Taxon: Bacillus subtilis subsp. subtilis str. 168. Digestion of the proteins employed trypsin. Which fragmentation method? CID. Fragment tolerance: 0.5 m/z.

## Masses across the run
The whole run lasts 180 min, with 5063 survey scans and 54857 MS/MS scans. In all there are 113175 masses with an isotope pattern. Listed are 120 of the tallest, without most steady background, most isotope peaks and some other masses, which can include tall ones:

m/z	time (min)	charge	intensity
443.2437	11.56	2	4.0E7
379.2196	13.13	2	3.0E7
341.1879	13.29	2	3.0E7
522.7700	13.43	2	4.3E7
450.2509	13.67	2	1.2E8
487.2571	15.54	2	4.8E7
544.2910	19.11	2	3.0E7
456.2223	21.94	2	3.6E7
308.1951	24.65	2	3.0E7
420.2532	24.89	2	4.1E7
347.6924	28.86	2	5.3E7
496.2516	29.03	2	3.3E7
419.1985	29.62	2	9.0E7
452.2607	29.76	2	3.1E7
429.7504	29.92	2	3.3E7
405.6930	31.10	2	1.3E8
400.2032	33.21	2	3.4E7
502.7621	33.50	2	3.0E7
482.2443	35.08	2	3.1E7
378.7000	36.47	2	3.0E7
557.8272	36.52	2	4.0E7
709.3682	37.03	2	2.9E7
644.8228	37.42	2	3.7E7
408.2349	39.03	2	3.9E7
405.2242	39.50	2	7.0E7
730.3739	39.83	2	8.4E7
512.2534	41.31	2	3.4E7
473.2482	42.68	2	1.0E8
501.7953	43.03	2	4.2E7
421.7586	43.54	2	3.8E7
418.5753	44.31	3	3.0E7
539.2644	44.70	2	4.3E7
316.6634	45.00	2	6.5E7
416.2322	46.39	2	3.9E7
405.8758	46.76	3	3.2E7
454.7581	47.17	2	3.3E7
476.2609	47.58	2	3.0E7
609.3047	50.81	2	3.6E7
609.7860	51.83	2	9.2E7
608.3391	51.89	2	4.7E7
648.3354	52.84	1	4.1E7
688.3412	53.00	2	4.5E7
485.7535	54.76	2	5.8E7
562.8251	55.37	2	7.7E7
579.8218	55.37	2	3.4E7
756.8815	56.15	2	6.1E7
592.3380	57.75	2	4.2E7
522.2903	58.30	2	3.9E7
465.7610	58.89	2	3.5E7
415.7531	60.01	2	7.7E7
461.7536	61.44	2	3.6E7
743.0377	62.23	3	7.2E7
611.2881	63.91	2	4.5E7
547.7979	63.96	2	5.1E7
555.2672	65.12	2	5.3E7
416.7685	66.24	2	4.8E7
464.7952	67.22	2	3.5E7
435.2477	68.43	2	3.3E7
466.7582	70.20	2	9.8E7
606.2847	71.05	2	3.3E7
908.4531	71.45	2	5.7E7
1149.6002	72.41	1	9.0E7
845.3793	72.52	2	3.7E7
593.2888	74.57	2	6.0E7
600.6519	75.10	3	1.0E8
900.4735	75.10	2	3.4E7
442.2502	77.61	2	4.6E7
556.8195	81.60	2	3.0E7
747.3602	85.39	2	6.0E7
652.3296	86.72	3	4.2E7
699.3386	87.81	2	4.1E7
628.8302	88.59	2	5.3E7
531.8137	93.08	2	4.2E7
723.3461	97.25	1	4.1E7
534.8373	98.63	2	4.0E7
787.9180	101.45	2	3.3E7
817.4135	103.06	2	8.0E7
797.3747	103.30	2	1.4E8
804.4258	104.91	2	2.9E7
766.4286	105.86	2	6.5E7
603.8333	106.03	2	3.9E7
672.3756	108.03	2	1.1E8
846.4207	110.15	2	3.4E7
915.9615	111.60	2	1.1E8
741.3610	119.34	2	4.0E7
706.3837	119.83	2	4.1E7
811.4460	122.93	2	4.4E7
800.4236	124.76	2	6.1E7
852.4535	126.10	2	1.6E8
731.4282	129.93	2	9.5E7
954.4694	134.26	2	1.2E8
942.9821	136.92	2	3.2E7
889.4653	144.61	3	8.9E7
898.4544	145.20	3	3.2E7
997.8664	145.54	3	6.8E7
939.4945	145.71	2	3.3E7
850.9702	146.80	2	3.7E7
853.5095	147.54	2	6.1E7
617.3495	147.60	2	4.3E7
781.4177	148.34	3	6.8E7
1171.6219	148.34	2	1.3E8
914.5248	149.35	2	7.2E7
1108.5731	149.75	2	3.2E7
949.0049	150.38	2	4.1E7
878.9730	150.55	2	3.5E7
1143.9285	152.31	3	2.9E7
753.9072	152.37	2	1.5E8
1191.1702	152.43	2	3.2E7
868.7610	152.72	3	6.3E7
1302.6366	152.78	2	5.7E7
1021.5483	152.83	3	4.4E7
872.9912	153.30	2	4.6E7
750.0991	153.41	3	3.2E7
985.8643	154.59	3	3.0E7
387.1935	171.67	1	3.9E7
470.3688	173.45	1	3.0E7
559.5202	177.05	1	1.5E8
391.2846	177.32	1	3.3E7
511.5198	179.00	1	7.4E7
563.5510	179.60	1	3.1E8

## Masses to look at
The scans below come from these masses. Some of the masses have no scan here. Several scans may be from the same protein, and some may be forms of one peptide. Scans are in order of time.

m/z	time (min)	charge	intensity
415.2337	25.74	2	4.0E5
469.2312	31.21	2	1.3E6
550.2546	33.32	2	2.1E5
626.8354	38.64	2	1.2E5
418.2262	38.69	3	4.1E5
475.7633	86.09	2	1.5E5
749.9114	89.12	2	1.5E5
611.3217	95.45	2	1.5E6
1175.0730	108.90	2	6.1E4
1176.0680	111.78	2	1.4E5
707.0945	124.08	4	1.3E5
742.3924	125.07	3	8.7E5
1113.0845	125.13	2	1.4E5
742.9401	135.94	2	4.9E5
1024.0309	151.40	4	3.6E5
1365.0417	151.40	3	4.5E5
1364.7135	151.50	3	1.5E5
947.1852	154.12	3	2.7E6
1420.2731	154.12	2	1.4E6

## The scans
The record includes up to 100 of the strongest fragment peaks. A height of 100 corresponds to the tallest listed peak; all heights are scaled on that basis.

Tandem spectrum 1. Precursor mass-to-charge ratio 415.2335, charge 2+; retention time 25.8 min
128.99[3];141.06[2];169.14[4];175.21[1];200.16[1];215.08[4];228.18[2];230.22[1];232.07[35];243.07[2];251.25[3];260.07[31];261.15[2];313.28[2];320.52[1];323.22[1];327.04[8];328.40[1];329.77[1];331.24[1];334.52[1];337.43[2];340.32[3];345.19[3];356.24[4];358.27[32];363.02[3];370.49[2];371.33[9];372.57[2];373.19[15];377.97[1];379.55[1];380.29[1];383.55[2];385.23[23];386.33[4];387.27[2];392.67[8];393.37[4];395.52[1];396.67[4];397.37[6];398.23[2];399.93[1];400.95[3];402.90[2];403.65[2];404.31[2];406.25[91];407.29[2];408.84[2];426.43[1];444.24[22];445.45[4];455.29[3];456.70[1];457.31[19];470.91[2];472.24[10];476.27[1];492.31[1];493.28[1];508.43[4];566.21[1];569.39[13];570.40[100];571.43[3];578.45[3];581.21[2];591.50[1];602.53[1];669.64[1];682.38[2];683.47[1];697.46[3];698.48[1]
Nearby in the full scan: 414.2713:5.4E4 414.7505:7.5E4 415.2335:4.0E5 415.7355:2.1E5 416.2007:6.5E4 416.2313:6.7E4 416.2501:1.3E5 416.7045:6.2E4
Leading candidate: C[Carbamidomethyl]VIVPNK, 99%
Protein: Putative phosphatase YhcW (yhcW, P54607)
Peaks accounted for: y3 = 358.27 | y4 = 457.31 | y5 = 570.40 | b2 = 260.07 | b3 = 373.19 | b4 = 472.24 | b5 = 569.39 | y3-H2O = 340.32 | a2 = 232.07 | a3 = 345.19 | a4 = 444.24 | parent-H2O(2+) = 406.25 | y5 13C = 571.43

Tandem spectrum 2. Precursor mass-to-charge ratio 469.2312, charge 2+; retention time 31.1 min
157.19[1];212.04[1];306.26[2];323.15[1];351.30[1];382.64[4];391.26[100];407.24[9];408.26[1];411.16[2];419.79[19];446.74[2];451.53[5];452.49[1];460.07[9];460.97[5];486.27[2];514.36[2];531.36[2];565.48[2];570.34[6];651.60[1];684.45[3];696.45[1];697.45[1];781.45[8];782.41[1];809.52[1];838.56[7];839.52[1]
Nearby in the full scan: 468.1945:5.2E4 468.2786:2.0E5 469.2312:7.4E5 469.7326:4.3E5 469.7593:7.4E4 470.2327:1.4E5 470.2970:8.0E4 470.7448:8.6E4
Leading candidate: VGPNYTMR, 99%
Protein: NAD-dependent malic enzyme 1 (mleA, P54572)
Peaks accounted for: y2 = 306.26 | y3 = 407.24 | y4 = 570.34 | y5 = 684.45 | y6 = 781.45 | y6(2+) = 391.26 | y7 = 838.56 | y7(2+) = 419.79 | b5 = 531.36 | b5-NH3 = 514.36 | parent-H2O(2+) = 460.07 | y3 13C = 408.26 | y6 13C = 782.41 | y7 13C = 839.52

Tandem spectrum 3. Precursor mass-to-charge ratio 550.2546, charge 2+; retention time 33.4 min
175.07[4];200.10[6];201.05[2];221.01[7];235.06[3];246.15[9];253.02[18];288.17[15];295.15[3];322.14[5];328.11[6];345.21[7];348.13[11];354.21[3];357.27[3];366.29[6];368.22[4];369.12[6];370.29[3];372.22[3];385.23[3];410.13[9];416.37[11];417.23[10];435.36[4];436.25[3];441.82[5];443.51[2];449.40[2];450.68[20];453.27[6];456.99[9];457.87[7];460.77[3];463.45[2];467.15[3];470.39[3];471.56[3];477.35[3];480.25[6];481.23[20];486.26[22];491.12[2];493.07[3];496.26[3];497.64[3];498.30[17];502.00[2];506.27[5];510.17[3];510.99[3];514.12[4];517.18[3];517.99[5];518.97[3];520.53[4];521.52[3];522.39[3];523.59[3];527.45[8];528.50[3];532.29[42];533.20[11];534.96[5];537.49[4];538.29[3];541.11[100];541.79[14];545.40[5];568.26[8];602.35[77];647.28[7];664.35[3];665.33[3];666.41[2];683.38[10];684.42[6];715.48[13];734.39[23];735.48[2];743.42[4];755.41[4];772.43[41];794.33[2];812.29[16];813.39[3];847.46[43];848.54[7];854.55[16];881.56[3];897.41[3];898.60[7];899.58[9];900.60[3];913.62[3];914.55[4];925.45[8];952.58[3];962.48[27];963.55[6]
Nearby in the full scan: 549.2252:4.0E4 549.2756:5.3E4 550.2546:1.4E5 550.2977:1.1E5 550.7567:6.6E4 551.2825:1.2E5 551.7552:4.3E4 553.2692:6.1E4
Leading candidate: HDLSDDELR, 99%
Protein: HTH-type transcriptional regulator GlnR (glnR, P37582)
Peaks accounted for: y1 = 175.07 | y2 = 288.17 | y3 = 417.23 | y4 = 532.29 | y5 = 647.28 | y6 = 734.39 | y7 = 847.46 | y8 = 962.48 | b2 = 253.02 | b3 = 366.29 | b4 = 453.27 | b5 = 568.26 | b6 = 683.38 | b7 = 812.29 | b8 = 925.45 | b2-H2O = 235.06 | b3-H2O = 348.13 | b6-H2O = 665.33 | b7-H2O = 794.33 | parent-H2O(2+) = 541.11 | y4 13C = 533.20 | y6 13C = 735.48 | b7 13C = 813.39 | y7 13C = 848.54 | y8 13C = 963.55

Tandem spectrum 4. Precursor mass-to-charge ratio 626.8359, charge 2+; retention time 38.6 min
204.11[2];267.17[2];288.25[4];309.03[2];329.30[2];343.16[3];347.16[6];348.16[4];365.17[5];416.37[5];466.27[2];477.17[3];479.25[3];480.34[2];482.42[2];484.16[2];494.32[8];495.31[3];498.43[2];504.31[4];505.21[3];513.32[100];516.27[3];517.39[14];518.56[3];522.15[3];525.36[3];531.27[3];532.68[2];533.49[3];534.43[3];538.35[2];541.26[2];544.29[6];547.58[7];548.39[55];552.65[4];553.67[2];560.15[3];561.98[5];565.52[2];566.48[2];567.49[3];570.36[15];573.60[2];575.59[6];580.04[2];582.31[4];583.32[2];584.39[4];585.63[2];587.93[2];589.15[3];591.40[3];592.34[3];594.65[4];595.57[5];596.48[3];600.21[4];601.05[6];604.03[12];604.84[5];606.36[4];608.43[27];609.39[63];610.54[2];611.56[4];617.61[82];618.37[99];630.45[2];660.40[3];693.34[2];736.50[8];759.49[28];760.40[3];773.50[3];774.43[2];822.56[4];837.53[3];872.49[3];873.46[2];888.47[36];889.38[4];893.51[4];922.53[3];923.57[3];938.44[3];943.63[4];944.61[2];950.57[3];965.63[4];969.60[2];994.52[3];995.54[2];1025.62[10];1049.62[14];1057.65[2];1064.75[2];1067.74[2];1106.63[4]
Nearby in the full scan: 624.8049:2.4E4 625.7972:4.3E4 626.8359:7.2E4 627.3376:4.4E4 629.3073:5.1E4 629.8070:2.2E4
Leading candidate: LNHEELTQLR, 99%
Protein: Putative phosphatase YhcW (yhcW, P54607)
Peaks accounted for: y2 = 288.25 | y3 = 416.37 | y4 = 517.39 | y5 = 630.45 | y6 = 759.49 | y7 = 888.47 | y8 = 1025.62 | y8(2+) = 513.32 | y9(2+) = 570.36 | b4 = 494.32 | b6 = 736.50 | b7 = 837.53 | b8 = 965.63 | b5-NH3 = 606.36 | a4 = 466.27 | parent-H2O(2+) = 617.61 | b4 13C = 495.31 | y4 13C = 518.56 | y6 13C = 760.40 | y7 13C = 889.38

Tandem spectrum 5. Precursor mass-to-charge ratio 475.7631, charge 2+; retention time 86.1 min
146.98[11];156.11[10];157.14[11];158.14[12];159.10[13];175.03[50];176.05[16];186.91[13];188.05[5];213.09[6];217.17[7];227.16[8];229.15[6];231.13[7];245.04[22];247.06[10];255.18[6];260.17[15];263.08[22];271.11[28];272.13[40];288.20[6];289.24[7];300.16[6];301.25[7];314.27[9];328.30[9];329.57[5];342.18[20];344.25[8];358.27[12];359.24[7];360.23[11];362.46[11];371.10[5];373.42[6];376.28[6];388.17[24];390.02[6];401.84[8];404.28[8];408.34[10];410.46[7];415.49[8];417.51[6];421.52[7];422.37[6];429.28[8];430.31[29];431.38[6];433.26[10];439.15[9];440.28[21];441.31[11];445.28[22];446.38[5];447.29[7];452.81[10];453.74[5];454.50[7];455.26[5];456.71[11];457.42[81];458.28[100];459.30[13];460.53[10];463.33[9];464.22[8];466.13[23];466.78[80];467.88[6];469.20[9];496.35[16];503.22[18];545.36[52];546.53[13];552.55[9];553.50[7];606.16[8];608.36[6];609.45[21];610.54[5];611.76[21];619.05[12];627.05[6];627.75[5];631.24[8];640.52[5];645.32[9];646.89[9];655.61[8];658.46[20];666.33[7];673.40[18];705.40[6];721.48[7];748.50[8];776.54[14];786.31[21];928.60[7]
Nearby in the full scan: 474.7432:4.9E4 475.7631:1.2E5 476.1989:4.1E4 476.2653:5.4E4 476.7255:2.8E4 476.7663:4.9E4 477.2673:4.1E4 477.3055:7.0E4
Leading candidate: unidentified

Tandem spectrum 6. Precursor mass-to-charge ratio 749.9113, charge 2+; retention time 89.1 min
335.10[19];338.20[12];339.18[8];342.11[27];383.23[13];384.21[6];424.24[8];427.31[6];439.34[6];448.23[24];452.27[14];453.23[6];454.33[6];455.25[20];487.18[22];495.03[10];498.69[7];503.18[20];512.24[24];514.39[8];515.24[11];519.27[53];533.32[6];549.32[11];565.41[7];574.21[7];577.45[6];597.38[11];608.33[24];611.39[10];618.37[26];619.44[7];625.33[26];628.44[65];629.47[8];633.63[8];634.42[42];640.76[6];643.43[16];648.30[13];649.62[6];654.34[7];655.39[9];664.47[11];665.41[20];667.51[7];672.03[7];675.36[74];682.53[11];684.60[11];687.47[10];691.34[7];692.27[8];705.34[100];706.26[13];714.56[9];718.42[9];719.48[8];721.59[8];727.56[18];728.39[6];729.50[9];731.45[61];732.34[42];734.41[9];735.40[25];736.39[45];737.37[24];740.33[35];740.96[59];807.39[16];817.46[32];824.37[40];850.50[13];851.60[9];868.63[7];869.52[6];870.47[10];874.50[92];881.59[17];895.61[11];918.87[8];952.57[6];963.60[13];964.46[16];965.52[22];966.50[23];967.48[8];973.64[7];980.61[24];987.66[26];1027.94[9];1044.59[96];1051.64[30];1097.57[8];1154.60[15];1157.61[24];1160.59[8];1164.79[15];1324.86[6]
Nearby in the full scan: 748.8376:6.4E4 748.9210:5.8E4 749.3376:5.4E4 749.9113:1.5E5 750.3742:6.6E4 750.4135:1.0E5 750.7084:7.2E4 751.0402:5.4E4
Leading candidate: [Carbamidomethyl]-VGQIGLGAAGVAIC[Carbamidomethyl]R, 80%
Protein: NAD-dependent malic enzyme 1 (mleA, P54572), if the peptide is right
Peaks accounted for: y2 = 335.10 | y3 = 448.23 | y4 = 519.27 | y5 = 618.37 | y6 = 675.36 | y8 = 817.46 | y9 = 874.50 | y10 = 987.66 | y11 = 1044.59 | y12 = 1157.61 | y13(2+) = 643.43 | y14(2+) = 672.03 | b3 = 342.11 | b4 = 455.25 | b5 = 512.24 | b6 = 625.33 | b7 = 682.53 | b9 = 824.37 | b10 = 881.59 | b11 = 980.61 | b12 = 1051.64 | b13 = 1164.79 | b6-NH3 = 608.33 | b7-H2O = 664.47 | b7-NH3 = 665.41 | b8-H2O = 735.40 | b8-NH3 = 736.39 | b9-NH3 = 807.39 | b11-NH3 = 963.60 | a4 = 427.31 | a6 = 597.38 | a11 = 952.57 | parent-H2O(2+) = 740.96 | y5 13C = 619.44 | b8-NH3 13C = 737.37

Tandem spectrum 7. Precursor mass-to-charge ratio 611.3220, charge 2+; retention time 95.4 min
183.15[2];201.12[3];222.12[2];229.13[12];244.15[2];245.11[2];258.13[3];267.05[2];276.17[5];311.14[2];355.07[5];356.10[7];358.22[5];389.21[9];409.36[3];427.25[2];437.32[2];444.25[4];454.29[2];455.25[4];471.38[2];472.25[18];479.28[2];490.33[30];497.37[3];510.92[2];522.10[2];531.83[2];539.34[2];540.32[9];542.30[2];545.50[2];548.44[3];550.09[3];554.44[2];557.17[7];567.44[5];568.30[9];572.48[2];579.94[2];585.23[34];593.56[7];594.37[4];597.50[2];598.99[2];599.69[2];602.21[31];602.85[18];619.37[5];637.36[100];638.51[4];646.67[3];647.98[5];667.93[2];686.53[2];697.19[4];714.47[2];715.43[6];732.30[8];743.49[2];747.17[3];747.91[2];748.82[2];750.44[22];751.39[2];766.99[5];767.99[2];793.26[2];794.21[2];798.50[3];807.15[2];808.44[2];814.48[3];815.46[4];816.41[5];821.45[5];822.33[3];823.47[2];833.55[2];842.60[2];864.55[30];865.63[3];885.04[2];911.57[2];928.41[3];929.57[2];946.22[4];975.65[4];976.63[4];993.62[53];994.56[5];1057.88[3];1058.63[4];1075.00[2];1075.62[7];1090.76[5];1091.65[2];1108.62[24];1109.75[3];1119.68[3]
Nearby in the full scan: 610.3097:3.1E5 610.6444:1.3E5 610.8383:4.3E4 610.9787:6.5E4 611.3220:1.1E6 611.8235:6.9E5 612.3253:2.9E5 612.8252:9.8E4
Leading candidate: IDENIFTLEK, 99%
Protein: Uncharacterized protein YtmB (ytmB, O34365)
Peaks accounted for: y2 = 276.17 | y3 = 389.21 | y4 = 490.33 | y5 = 637.36 | y6 = 750.44 | y7 = 864.55 | y8 = 993.62 | y9 = 1108.62 | b2 = 229.13 | b3 = 358.22 | b4 = 472.25 | b5 = 585.23 | b6 = 732.30 | b7 = 833.55 | b9 = 1075.62 | y5-H2O = 619.37 | y8-H2O = 975.65 | b4-H2O = 454.29 | b4-NH3 = 455.25 | b5-NH3 = 568.30 | b6-NH3 = 715.43 | b7-H2O = 815.46 | b7-NH3 = 816.41 | b9-NH3 = 1058.63 | a2 = 201.12 | a4 = 444.25 | parent-H2O(2+) = 602.21 | y5 13C = 638.51 | y6 13C = 751.39 | y7 13C = 865.63 | y8 13C = 994.56 | y9 13C = 1109.75

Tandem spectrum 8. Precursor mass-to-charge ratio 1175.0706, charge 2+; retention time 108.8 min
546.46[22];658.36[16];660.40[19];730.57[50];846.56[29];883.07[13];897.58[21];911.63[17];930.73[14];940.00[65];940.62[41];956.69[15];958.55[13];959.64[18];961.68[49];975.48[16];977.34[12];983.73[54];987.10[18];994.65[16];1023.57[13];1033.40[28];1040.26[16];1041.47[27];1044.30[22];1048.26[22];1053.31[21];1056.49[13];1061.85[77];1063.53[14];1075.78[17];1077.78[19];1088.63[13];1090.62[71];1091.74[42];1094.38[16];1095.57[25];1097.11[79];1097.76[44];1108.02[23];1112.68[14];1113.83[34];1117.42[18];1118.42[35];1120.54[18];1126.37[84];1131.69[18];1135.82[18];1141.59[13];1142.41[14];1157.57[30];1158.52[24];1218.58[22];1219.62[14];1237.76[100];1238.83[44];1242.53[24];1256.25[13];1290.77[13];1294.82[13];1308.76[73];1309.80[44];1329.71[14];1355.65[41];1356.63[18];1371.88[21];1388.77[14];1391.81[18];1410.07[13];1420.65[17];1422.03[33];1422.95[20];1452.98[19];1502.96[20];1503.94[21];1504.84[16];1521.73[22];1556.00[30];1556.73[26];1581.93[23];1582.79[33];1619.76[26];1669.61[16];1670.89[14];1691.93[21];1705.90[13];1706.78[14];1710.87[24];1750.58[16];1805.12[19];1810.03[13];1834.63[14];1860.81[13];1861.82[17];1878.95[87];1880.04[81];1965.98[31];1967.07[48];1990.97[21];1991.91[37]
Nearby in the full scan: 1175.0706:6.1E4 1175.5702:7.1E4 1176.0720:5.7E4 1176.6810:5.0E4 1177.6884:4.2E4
Leading candidate: NLGVSPAEC[Carbamidomethyl]LAFEDSVNGSIAAK, 99%
Protein: Putative phosphatase YhcW (yhcW, P54607)
Peaks accounted for: y6 = 546.46 | y7 = 660.40 | y9 = 846.56 | y10 = 961.68 | y11 = 1090.62 | y12 = 1237.76 | y13 = 1308.76 | y14 = 1422.03 | y15 = 1581.93 | y16 = 1710.87 | y18 = 1878.95 | y18(2+) = 940.00 | y19 = 1965.98 | y19(2+) = 983.73 | y20(2+) = 1033.40 | y21(2+) = 1061.85 | y22(2+) = 1118.42 | b10 = 1041.47 | b11 = 1112.68 | b13 = 1388.77 | y13-H2O = 1290.77 | b10-H2O = 1023.57 | b11-NH3 = 1095.57 | y11 13C = 1091.74 | y12 13C = 1238.83 | y13 13C = 1309.80 | y14 13C = 1422.95 | y18 13C = 1880.04

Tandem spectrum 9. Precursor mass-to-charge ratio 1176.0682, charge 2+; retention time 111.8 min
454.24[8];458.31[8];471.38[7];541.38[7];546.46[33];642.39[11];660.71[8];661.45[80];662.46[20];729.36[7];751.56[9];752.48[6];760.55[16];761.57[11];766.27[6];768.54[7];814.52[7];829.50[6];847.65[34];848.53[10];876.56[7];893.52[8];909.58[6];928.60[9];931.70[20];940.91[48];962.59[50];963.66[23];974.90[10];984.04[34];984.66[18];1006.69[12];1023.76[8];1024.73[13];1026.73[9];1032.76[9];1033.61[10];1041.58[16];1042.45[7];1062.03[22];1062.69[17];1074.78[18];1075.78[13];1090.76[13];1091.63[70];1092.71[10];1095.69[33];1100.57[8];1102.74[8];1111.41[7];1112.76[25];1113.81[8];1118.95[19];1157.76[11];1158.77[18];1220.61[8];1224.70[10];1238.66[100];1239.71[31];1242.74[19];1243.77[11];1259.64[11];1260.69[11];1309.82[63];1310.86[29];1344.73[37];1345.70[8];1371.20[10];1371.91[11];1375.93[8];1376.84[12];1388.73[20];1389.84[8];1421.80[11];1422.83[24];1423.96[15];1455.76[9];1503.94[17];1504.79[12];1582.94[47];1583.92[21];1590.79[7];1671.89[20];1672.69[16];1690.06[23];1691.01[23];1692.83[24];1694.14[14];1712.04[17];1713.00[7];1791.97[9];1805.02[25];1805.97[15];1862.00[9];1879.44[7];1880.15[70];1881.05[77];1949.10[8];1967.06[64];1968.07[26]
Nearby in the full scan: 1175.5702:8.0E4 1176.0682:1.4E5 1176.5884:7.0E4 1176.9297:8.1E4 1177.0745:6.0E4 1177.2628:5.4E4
Leading candidate: NLGVSPAEC[Carbamidomethyl]LAFEDSVN[Deamidated]GSIAAK at M+1, 90%
Protein: Putative phosphatase YhcW (yhcW, P54607)
Peaks accounted for: y6 = 546.46 | y7 = 661.45 | y8 = 760.55 | y9 = 847.65 | y10 = 962.59 | y11 = 1091.63 | y12 = 1238.66 | y13 = 1309.82 | y14 = 1422.83 | y15 = 1582.94 | y16 = 1712.04 | y18 = 1880.15 | y18(2+) = 940.91 | y19 = 1967.06 | y19(2+) = 984.04 | y20(2+) = 1033.61 | y22(2+) = 1118.95 | b8 = 768.54 | b9 = 928.60 | b10 = 1041.58 | b11 = 1112.76 | b12 = 1259.64 | b13 = 1388.73 | b14 = 1503.94 | b15 = 1590.79 | b16 = 1690.06 | b17 = 1805.02 | b18 = 1862.00 | b19 = 1949.10 | y9-H2O = 829.50 | b5-NH3 = 454.24 | b8-NH3 = 751.56 | b10-H2O = 1023.76 | b10-NH3 = 1024.73 | b11-NH3 = 1095.69 | b12-NH3 = 1242.74 | b13-NH3 = 1371.91 | b16-H2O = 1671.89 | y7 13C = 662.46 | y9 13C = 848.53 | y10 13C = 963.66 | b10 13C = 1042.45 | y11 13C = 1092.71 | b11 13C = 1113.81 | y12 13C = 1239.71 | b12-NH3 13C = 1243.77 | b12 13C = 1260.69 | y13 13C = 1310.86 | b13 13C = 1389.84 | y14 13C = 1423.96 | b14 13C = 1504.79 | y15 13C = 1583.92 | b16 13C = 1691.01 | y16 13C = 1713.00 | b17 13C = 1805.97 | y18 13C = 1881.05 | y19 13C = 1968.07

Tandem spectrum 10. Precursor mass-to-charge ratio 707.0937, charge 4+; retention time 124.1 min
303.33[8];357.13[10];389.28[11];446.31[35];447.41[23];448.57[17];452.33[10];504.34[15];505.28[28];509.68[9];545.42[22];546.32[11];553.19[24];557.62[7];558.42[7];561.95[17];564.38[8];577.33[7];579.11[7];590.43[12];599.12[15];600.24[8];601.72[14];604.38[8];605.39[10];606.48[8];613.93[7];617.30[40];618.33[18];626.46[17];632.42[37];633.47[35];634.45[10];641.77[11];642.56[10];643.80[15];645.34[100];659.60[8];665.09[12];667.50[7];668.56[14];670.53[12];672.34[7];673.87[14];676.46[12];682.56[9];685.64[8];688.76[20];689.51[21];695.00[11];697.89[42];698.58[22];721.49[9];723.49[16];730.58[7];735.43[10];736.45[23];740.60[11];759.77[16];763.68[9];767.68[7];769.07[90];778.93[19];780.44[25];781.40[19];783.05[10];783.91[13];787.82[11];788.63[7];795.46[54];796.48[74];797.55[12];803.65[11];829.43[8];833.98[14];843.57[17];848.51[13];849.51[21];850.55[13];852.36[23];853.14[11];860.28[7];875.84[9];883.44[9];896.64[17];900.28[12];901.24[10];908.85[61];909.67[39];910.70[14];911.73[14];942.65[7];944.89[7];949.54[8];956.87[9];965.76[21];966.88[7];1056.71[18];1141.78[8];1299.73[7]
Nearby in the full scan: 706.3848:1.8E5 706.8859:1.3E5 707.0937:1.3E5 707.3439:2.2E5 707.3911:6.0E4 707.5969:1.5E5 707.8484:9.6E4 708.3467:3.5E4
Leading candidate: HISPGFSGILLEDIGSPHC[Carbamidomethyl]FEIEDR, 98%
Protein: NAD-dependent malic enzyme 1 (mleA, P54572)
Peaks accounted for: y10(2+) = 645.34 | y12(2+) = 730.58 | y13(2+) = 787.82 | y15(2+) = 908.85 | y16(2+) = 965.76 | b10(2+) = 505.28 | b11(2+) = 561.95 | b12(2+) = 626.46 | b14(2+) = 740.60 | b15(2+) = 769.07 | b12-H2O(2+) = 617.30 | y20(3+) or y13-H2O(2+) = 778.93

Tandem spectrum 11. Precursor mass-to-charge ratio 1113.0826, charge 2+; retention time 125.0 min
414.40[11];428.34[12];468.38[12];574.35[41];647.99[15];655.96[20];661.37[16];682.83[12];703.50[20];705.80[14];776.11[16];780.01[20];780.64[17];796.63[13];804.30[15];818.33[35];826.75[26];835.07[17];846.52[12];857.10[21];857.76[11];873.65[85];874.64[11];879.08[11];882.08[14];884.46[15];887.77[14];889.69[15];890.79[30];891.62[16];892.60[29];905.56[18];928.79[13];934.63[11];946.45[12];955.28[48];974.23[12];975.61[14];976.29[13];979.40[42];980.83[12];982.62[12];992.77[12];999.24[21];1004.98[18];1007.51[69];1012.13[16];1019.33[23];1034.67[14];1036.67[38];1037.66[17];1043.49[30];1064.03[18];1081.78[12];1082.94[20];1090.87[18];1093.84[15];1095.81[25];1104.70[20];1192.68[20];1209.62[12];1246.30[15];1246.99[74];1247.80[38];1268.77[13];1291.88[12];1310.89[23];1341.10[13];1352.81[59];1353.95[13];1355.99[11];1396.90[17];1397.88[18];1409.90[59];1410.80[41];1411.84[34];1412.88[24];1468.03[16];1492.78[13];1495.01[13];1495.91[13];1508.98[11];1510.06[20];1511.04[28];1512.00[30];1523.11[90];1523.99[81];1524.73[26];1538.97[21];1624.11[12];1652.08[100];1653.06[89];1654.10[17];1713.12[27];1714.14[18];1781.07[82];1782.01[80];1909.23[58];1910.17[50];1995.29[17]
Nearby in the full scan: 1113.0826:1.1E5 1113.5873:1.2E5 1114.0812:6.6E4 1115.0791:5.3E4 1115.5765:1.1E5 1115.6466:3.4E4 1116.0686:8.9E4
Leading candidate: VIGTAAGFRPFEYLEEQIGK, 99%
Protein: Putative phosphatase YhcW (yhcW, P54607)
Peaks accounted for: y5 = 574.35 | y6 = 703.50 | y11 = 1352.81 | y12 = 1508.98 | y14 = 1713.12 | y14(2+) = 857.10 | y15(2+) = 892.60 | y18(2+) = 1007.51 | b9 = 873.65 | b12 = 1246.99 | b13 = 1409.90 | b14 = 1523.11 | b15 = 1652.08 | b16 = 1781.07 | b17 = 1909.23 | b17(2+) = 955.28 | y4-NH3 = 428.34 | a5 = 414.40 | b9 13C = 874.64 | b12 13C = 1247.80 | y11 13C = 1353.95 | b13 13C = 1410.80 | b14 13C = 1523.99 | b15 13C = 1653.06 | y14 13C = 1714.14 | b16 13C = 1782.01 | b17 13C = 1910.17

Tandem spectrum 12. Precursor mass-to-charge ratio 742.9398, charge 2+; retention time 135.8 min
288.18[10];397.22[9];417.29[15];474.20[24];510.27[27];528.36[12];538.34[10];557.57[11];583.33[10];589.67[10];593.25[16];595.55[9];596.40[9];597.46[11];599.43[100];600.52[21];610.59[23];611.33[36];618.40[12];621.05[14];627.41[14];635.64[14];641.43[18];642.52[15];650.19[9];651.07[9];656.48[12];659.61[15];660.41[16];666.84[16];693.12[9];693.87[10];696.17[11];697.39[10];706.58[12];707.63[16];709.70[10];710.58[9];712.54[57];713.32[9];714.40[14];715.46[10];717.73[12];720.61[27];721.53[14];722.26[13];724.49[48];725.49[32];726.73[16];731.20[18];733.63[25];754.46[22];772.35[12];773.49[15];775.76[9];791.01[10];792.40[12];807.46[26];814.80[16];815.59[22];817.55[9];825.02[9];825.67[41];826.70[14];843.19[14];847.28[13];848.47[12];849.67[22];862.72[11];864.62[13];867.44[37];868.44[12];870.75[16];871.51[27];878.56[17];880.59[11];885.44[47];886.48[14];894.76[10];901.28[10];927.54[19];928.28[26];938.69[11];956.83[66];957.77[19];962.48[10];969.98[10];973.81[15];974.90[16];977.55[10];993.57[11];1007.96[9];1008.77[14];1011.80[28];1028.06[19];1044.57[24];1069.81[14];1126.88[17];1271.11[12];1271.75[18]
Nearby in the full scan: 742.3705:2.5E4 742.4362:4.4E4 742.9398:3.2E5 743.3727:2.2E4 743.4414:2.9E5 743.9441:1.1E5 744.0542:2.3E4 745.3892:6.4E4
Leading candidate: unidentified

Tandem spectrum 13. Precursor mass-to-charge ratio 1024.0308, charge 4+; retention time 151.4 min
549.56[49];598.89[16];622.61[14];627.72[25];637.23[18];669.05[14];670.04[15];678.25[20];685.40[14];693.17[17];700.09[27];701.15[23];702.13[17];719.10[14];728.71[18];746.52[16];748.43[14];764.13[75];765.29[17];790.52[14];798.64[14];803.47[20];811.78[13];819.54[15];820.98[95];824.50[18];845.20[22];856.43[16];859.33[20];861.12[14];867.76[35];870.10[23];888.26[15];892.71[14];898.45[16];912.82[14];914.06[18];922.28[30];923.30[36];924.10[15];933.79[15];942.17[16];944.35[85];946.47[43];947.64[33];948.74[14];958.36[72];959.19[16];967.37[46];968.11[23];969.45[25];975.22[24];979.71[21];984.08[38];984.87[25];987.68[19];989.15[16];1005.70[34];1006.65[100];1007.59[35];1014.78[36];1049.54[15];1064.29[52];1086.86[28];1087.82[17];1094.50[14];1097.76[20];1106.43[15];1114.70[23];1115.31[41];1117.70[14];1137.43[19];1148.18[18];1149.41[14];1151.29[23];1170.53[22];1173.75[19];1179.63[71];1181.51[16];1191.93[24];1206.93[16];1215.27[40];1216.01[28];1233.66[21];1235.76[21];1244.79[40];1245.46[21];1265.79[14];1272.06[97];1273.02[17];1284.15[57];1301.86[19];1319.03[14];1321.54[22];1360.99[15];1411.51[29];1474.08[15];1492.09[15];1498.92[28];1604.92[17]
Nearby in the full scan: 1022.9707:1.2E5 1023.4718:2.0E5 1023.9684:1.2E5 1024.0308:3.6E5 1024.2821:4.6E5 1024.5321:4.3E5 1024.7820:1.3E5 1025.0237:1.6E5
Leading candidate: LEQYGGQAVSSIEELMETC[Carbamidomethyl]DIVIATTGVPGLIKPAFVR at M+1, 98%
Protein: NAD-dependent malic enzyme 1 (mleA, P54572)
Peaks accounted for: y10 = 1097.76 | y10(2+) = 549.56 | y15(2+) = 764.13 | y19(2+) = 984.08 | y20(2+) = 1064.29 | y21(2+) = 1114.70 | y22(2+) = 1179.63 | y23(2+) = 1244.79 | b9 = 946.47 | b12 = 1233.66 | b15 = 1604.92 | b24(2+) = 1319.03 | b9 13C = 947.64

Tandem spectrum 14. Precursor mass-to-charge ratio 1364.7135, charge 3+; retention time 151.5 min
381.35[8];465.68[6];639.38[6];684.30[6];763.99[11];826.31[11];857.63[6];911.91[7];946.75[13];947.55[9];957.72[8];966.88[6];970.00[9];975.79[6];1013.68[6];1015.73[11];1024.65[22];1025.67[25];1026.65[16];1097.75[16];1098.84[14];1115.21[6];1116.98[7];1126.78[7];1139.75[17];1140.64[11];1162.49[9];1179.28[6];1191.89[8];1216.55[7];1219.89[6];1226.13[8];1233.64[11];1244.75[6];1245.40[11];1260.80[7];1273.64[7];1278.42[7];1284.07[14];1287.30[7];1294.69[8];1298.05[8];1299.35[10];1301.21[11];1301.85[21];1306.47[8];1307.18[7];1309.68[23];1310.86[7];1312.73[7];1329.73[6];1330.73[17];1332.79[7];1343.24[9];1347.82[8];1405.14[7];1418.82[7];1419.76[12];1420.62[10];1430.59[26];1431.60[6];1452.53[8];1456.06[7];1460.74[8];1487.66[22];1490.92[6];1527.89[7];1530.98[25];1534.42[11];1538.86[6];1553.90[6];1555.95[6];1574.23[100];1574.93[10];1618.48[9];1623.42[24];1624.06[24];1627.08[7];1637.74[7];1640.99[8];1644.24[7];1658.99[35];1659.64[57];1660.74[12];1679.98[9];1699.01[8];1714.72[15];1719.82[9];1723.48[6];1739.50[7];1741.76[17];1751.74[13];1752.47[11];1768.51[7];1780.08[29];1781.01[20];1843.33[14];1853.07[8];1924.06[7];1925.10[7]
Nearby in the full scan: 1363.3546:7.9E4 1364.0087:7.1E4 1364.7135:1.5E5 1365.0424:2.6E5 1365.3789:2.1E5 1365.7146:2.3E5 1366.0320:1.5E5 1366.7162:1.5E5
Leading candidate: LEQYGGQAVSSIEELMETC[Carbamidomethyl]DIVIATTGVPGLIKPAFVR, 90%
Protein: NAD-dependent malic enzyme 1 (mleA, P54572)
Peaks accounted for: y10 = 1097.75 | y14 = 1456.06 | y15(2+) = 763.99 | y22(2+) = 1179.28 | y23(2+) = 1244.75 | y24(2+) = 1301.21 | y26(2+) = 1430.59 | y29(2+) = 1574.23 | y30(2+) = 1623.42 | y31(2+) = 1658.99 | y33(2+) = 1751.74 | y34(2+) = 1780.08 | b12 = 1233.64 | b33(2+) = 1752.47 | b12-NH3 = 1216.55 | b23(2+) or y36(3+) = 1284.07

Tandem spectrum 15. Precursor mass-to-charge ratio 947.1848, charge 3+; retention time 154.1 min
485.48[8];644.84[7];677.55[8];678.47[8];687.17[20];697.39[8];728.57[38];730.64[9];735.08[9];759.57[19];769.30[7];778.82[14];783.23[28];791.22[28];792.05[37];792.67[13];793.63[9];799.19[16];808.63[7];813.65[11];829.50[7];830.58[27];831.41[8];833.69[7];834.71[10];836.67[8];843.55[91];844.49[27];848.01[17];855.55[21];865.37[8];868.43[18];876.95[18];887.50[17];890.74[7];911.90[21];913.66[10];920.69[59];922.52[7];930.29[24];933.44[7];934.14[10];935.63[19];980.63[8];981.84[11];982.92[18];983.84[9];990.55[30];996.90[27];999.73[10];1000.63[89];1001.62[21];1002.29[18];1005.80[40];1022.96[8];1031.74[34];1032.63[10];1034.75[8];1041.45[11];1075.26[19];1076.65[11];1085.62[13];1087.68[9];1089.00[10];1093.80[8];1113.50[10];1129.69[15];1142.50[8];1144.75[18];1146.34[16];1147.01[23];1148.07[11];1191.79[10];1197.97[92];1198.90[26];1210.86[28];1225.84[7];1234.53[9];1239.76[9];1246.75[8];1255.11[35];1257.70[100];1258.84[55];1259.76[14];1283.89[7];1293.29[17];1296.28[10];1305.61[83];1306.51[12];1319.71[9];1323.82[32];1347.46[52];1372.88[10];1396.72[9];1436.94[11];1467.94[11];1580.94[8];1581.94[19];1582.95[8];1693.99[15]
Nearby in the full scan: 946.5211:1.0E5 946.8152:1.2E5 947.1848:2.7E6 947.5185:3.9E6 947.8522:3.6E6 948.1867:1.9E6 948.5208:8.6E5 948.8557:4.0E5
Leading candidate: AALFDQLAGISGIPILLDTSDPEEIIK, 99%
Protein: NAD-dependent malic enzyme 1 (mleA, P54572)
Peaks accounted for: y6 = 728.57 | y7 = 843.55 | y9 = 1031.74 | y12 = 1372.88 | y12(2+) = 687.17 | y14(2+) = 792.05 | y16(2+) = 876.95 | y17(2+) = 920.69 | y19(2+) = 1005.80 | y20(2+) = 1041.45 | b7 = 759.57 | b8 = 830.58 | b9 = 887.50 | b10 = 1000.63 | b11 = 1087.68 | b12 = 1144.75 | b13 = 1257.70 | b15 = 1467.94 | b16 = 1580.94 | b16(2+) = 791.22 | b17 = 1693.99 | b24(2+) = 1234.53 | b26(2+) = 1347.46 | y4-NH3 = 485.48 | y10-NH3 = 1129.69 | y24-H2O(2+) = 1283.89 | b8 13C = 831.41 | y7 13C = 844.49 | b10 13C = 1001.62 | y9 13C = 1032.63 | b13 13C = 1258.84

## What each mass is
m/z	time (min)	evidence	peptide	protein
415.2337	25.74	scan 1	C[Carbamidomethyl]VIVPNK	yhcW
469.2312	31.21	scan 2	VGPNYTMR	mleA
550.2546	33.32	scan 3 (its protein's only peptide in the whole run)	HDLSDDELR	glnR (rests on one peptide)
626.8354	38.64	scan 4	LNHEELTQLR	yhcW
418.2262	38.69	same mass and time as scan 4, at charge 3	LNHEELTQLR	yhcW
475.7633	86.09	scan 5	unlabelled	-
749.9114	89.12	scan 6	[Carbamidomethyl]-VGQIGLGAAGVAIC[Carbamidomethyl]R (uncertain)	mleA, if the peptide is right
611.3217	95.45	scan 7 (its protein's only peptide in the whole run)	IDENIFTLEK	ytmB (rests on one peptide)
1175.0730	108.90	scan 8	NLGVSPAEC[Carbamidomethyl]LAFEDSVNGSIAAK	yhcW
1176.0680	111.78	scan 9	NLGVSPAEC[Carbamidomethyl]LAFEDSVN[Deamidated]GSIAAK at M+1	yhcW
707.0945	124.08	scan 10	HISPGFSGILLEDIGSPHC[Carbamidomethyl]FEIEDR	mleA
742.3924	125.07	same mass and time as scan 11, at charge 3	VIGTAAGFRPFEYLEEQIGK	yhcW
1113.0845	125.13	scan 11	VIGTAAGFRPFEYLEEQIGK	yhcW
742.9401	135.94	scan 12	unlabelled	-
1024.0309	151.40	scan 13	LEQYGGQAVSSIEELMETC[Carbamidomethyl]DIVIATTGVPGLIKPAFVR at M+1	mleA
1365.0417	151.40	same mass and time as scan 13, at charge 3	LEQYGGQAVSSIEELMETC[Carbamidomethyl]DIVIATTGVPGLIKPAFVR at M+1	mleA
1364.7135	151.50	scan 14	LEQYGGQAVSSIEELMETC[Carbamidomethyl]DIVIATTGVPGLIKPAFVR	mleA
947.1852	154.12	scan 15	AALFDQLAGISGIPILLDTSDPEEIIK	mleA
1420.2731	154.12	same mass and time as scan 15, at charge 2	AALFDQLAGISGIPILLDTSDPEEIIK	mleA

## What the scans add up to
- Scans 1, 4, 8, 9 and 11: 4 peptides of Putative phosphatase YhcW (yhcW, P54607). These scans cover residues 43-62, 64-73, 153-175 and 181-187 of its 220 residues.
- Scans 2, 10, 13, 14 and 15: 4 peptides of NAD-dependent malic enzyme 1 (mleA, P54572). These scans cover residues 43-50, 168-194, 198-222 and 300-337 of its 439 residues. Scan 6 may belong here too.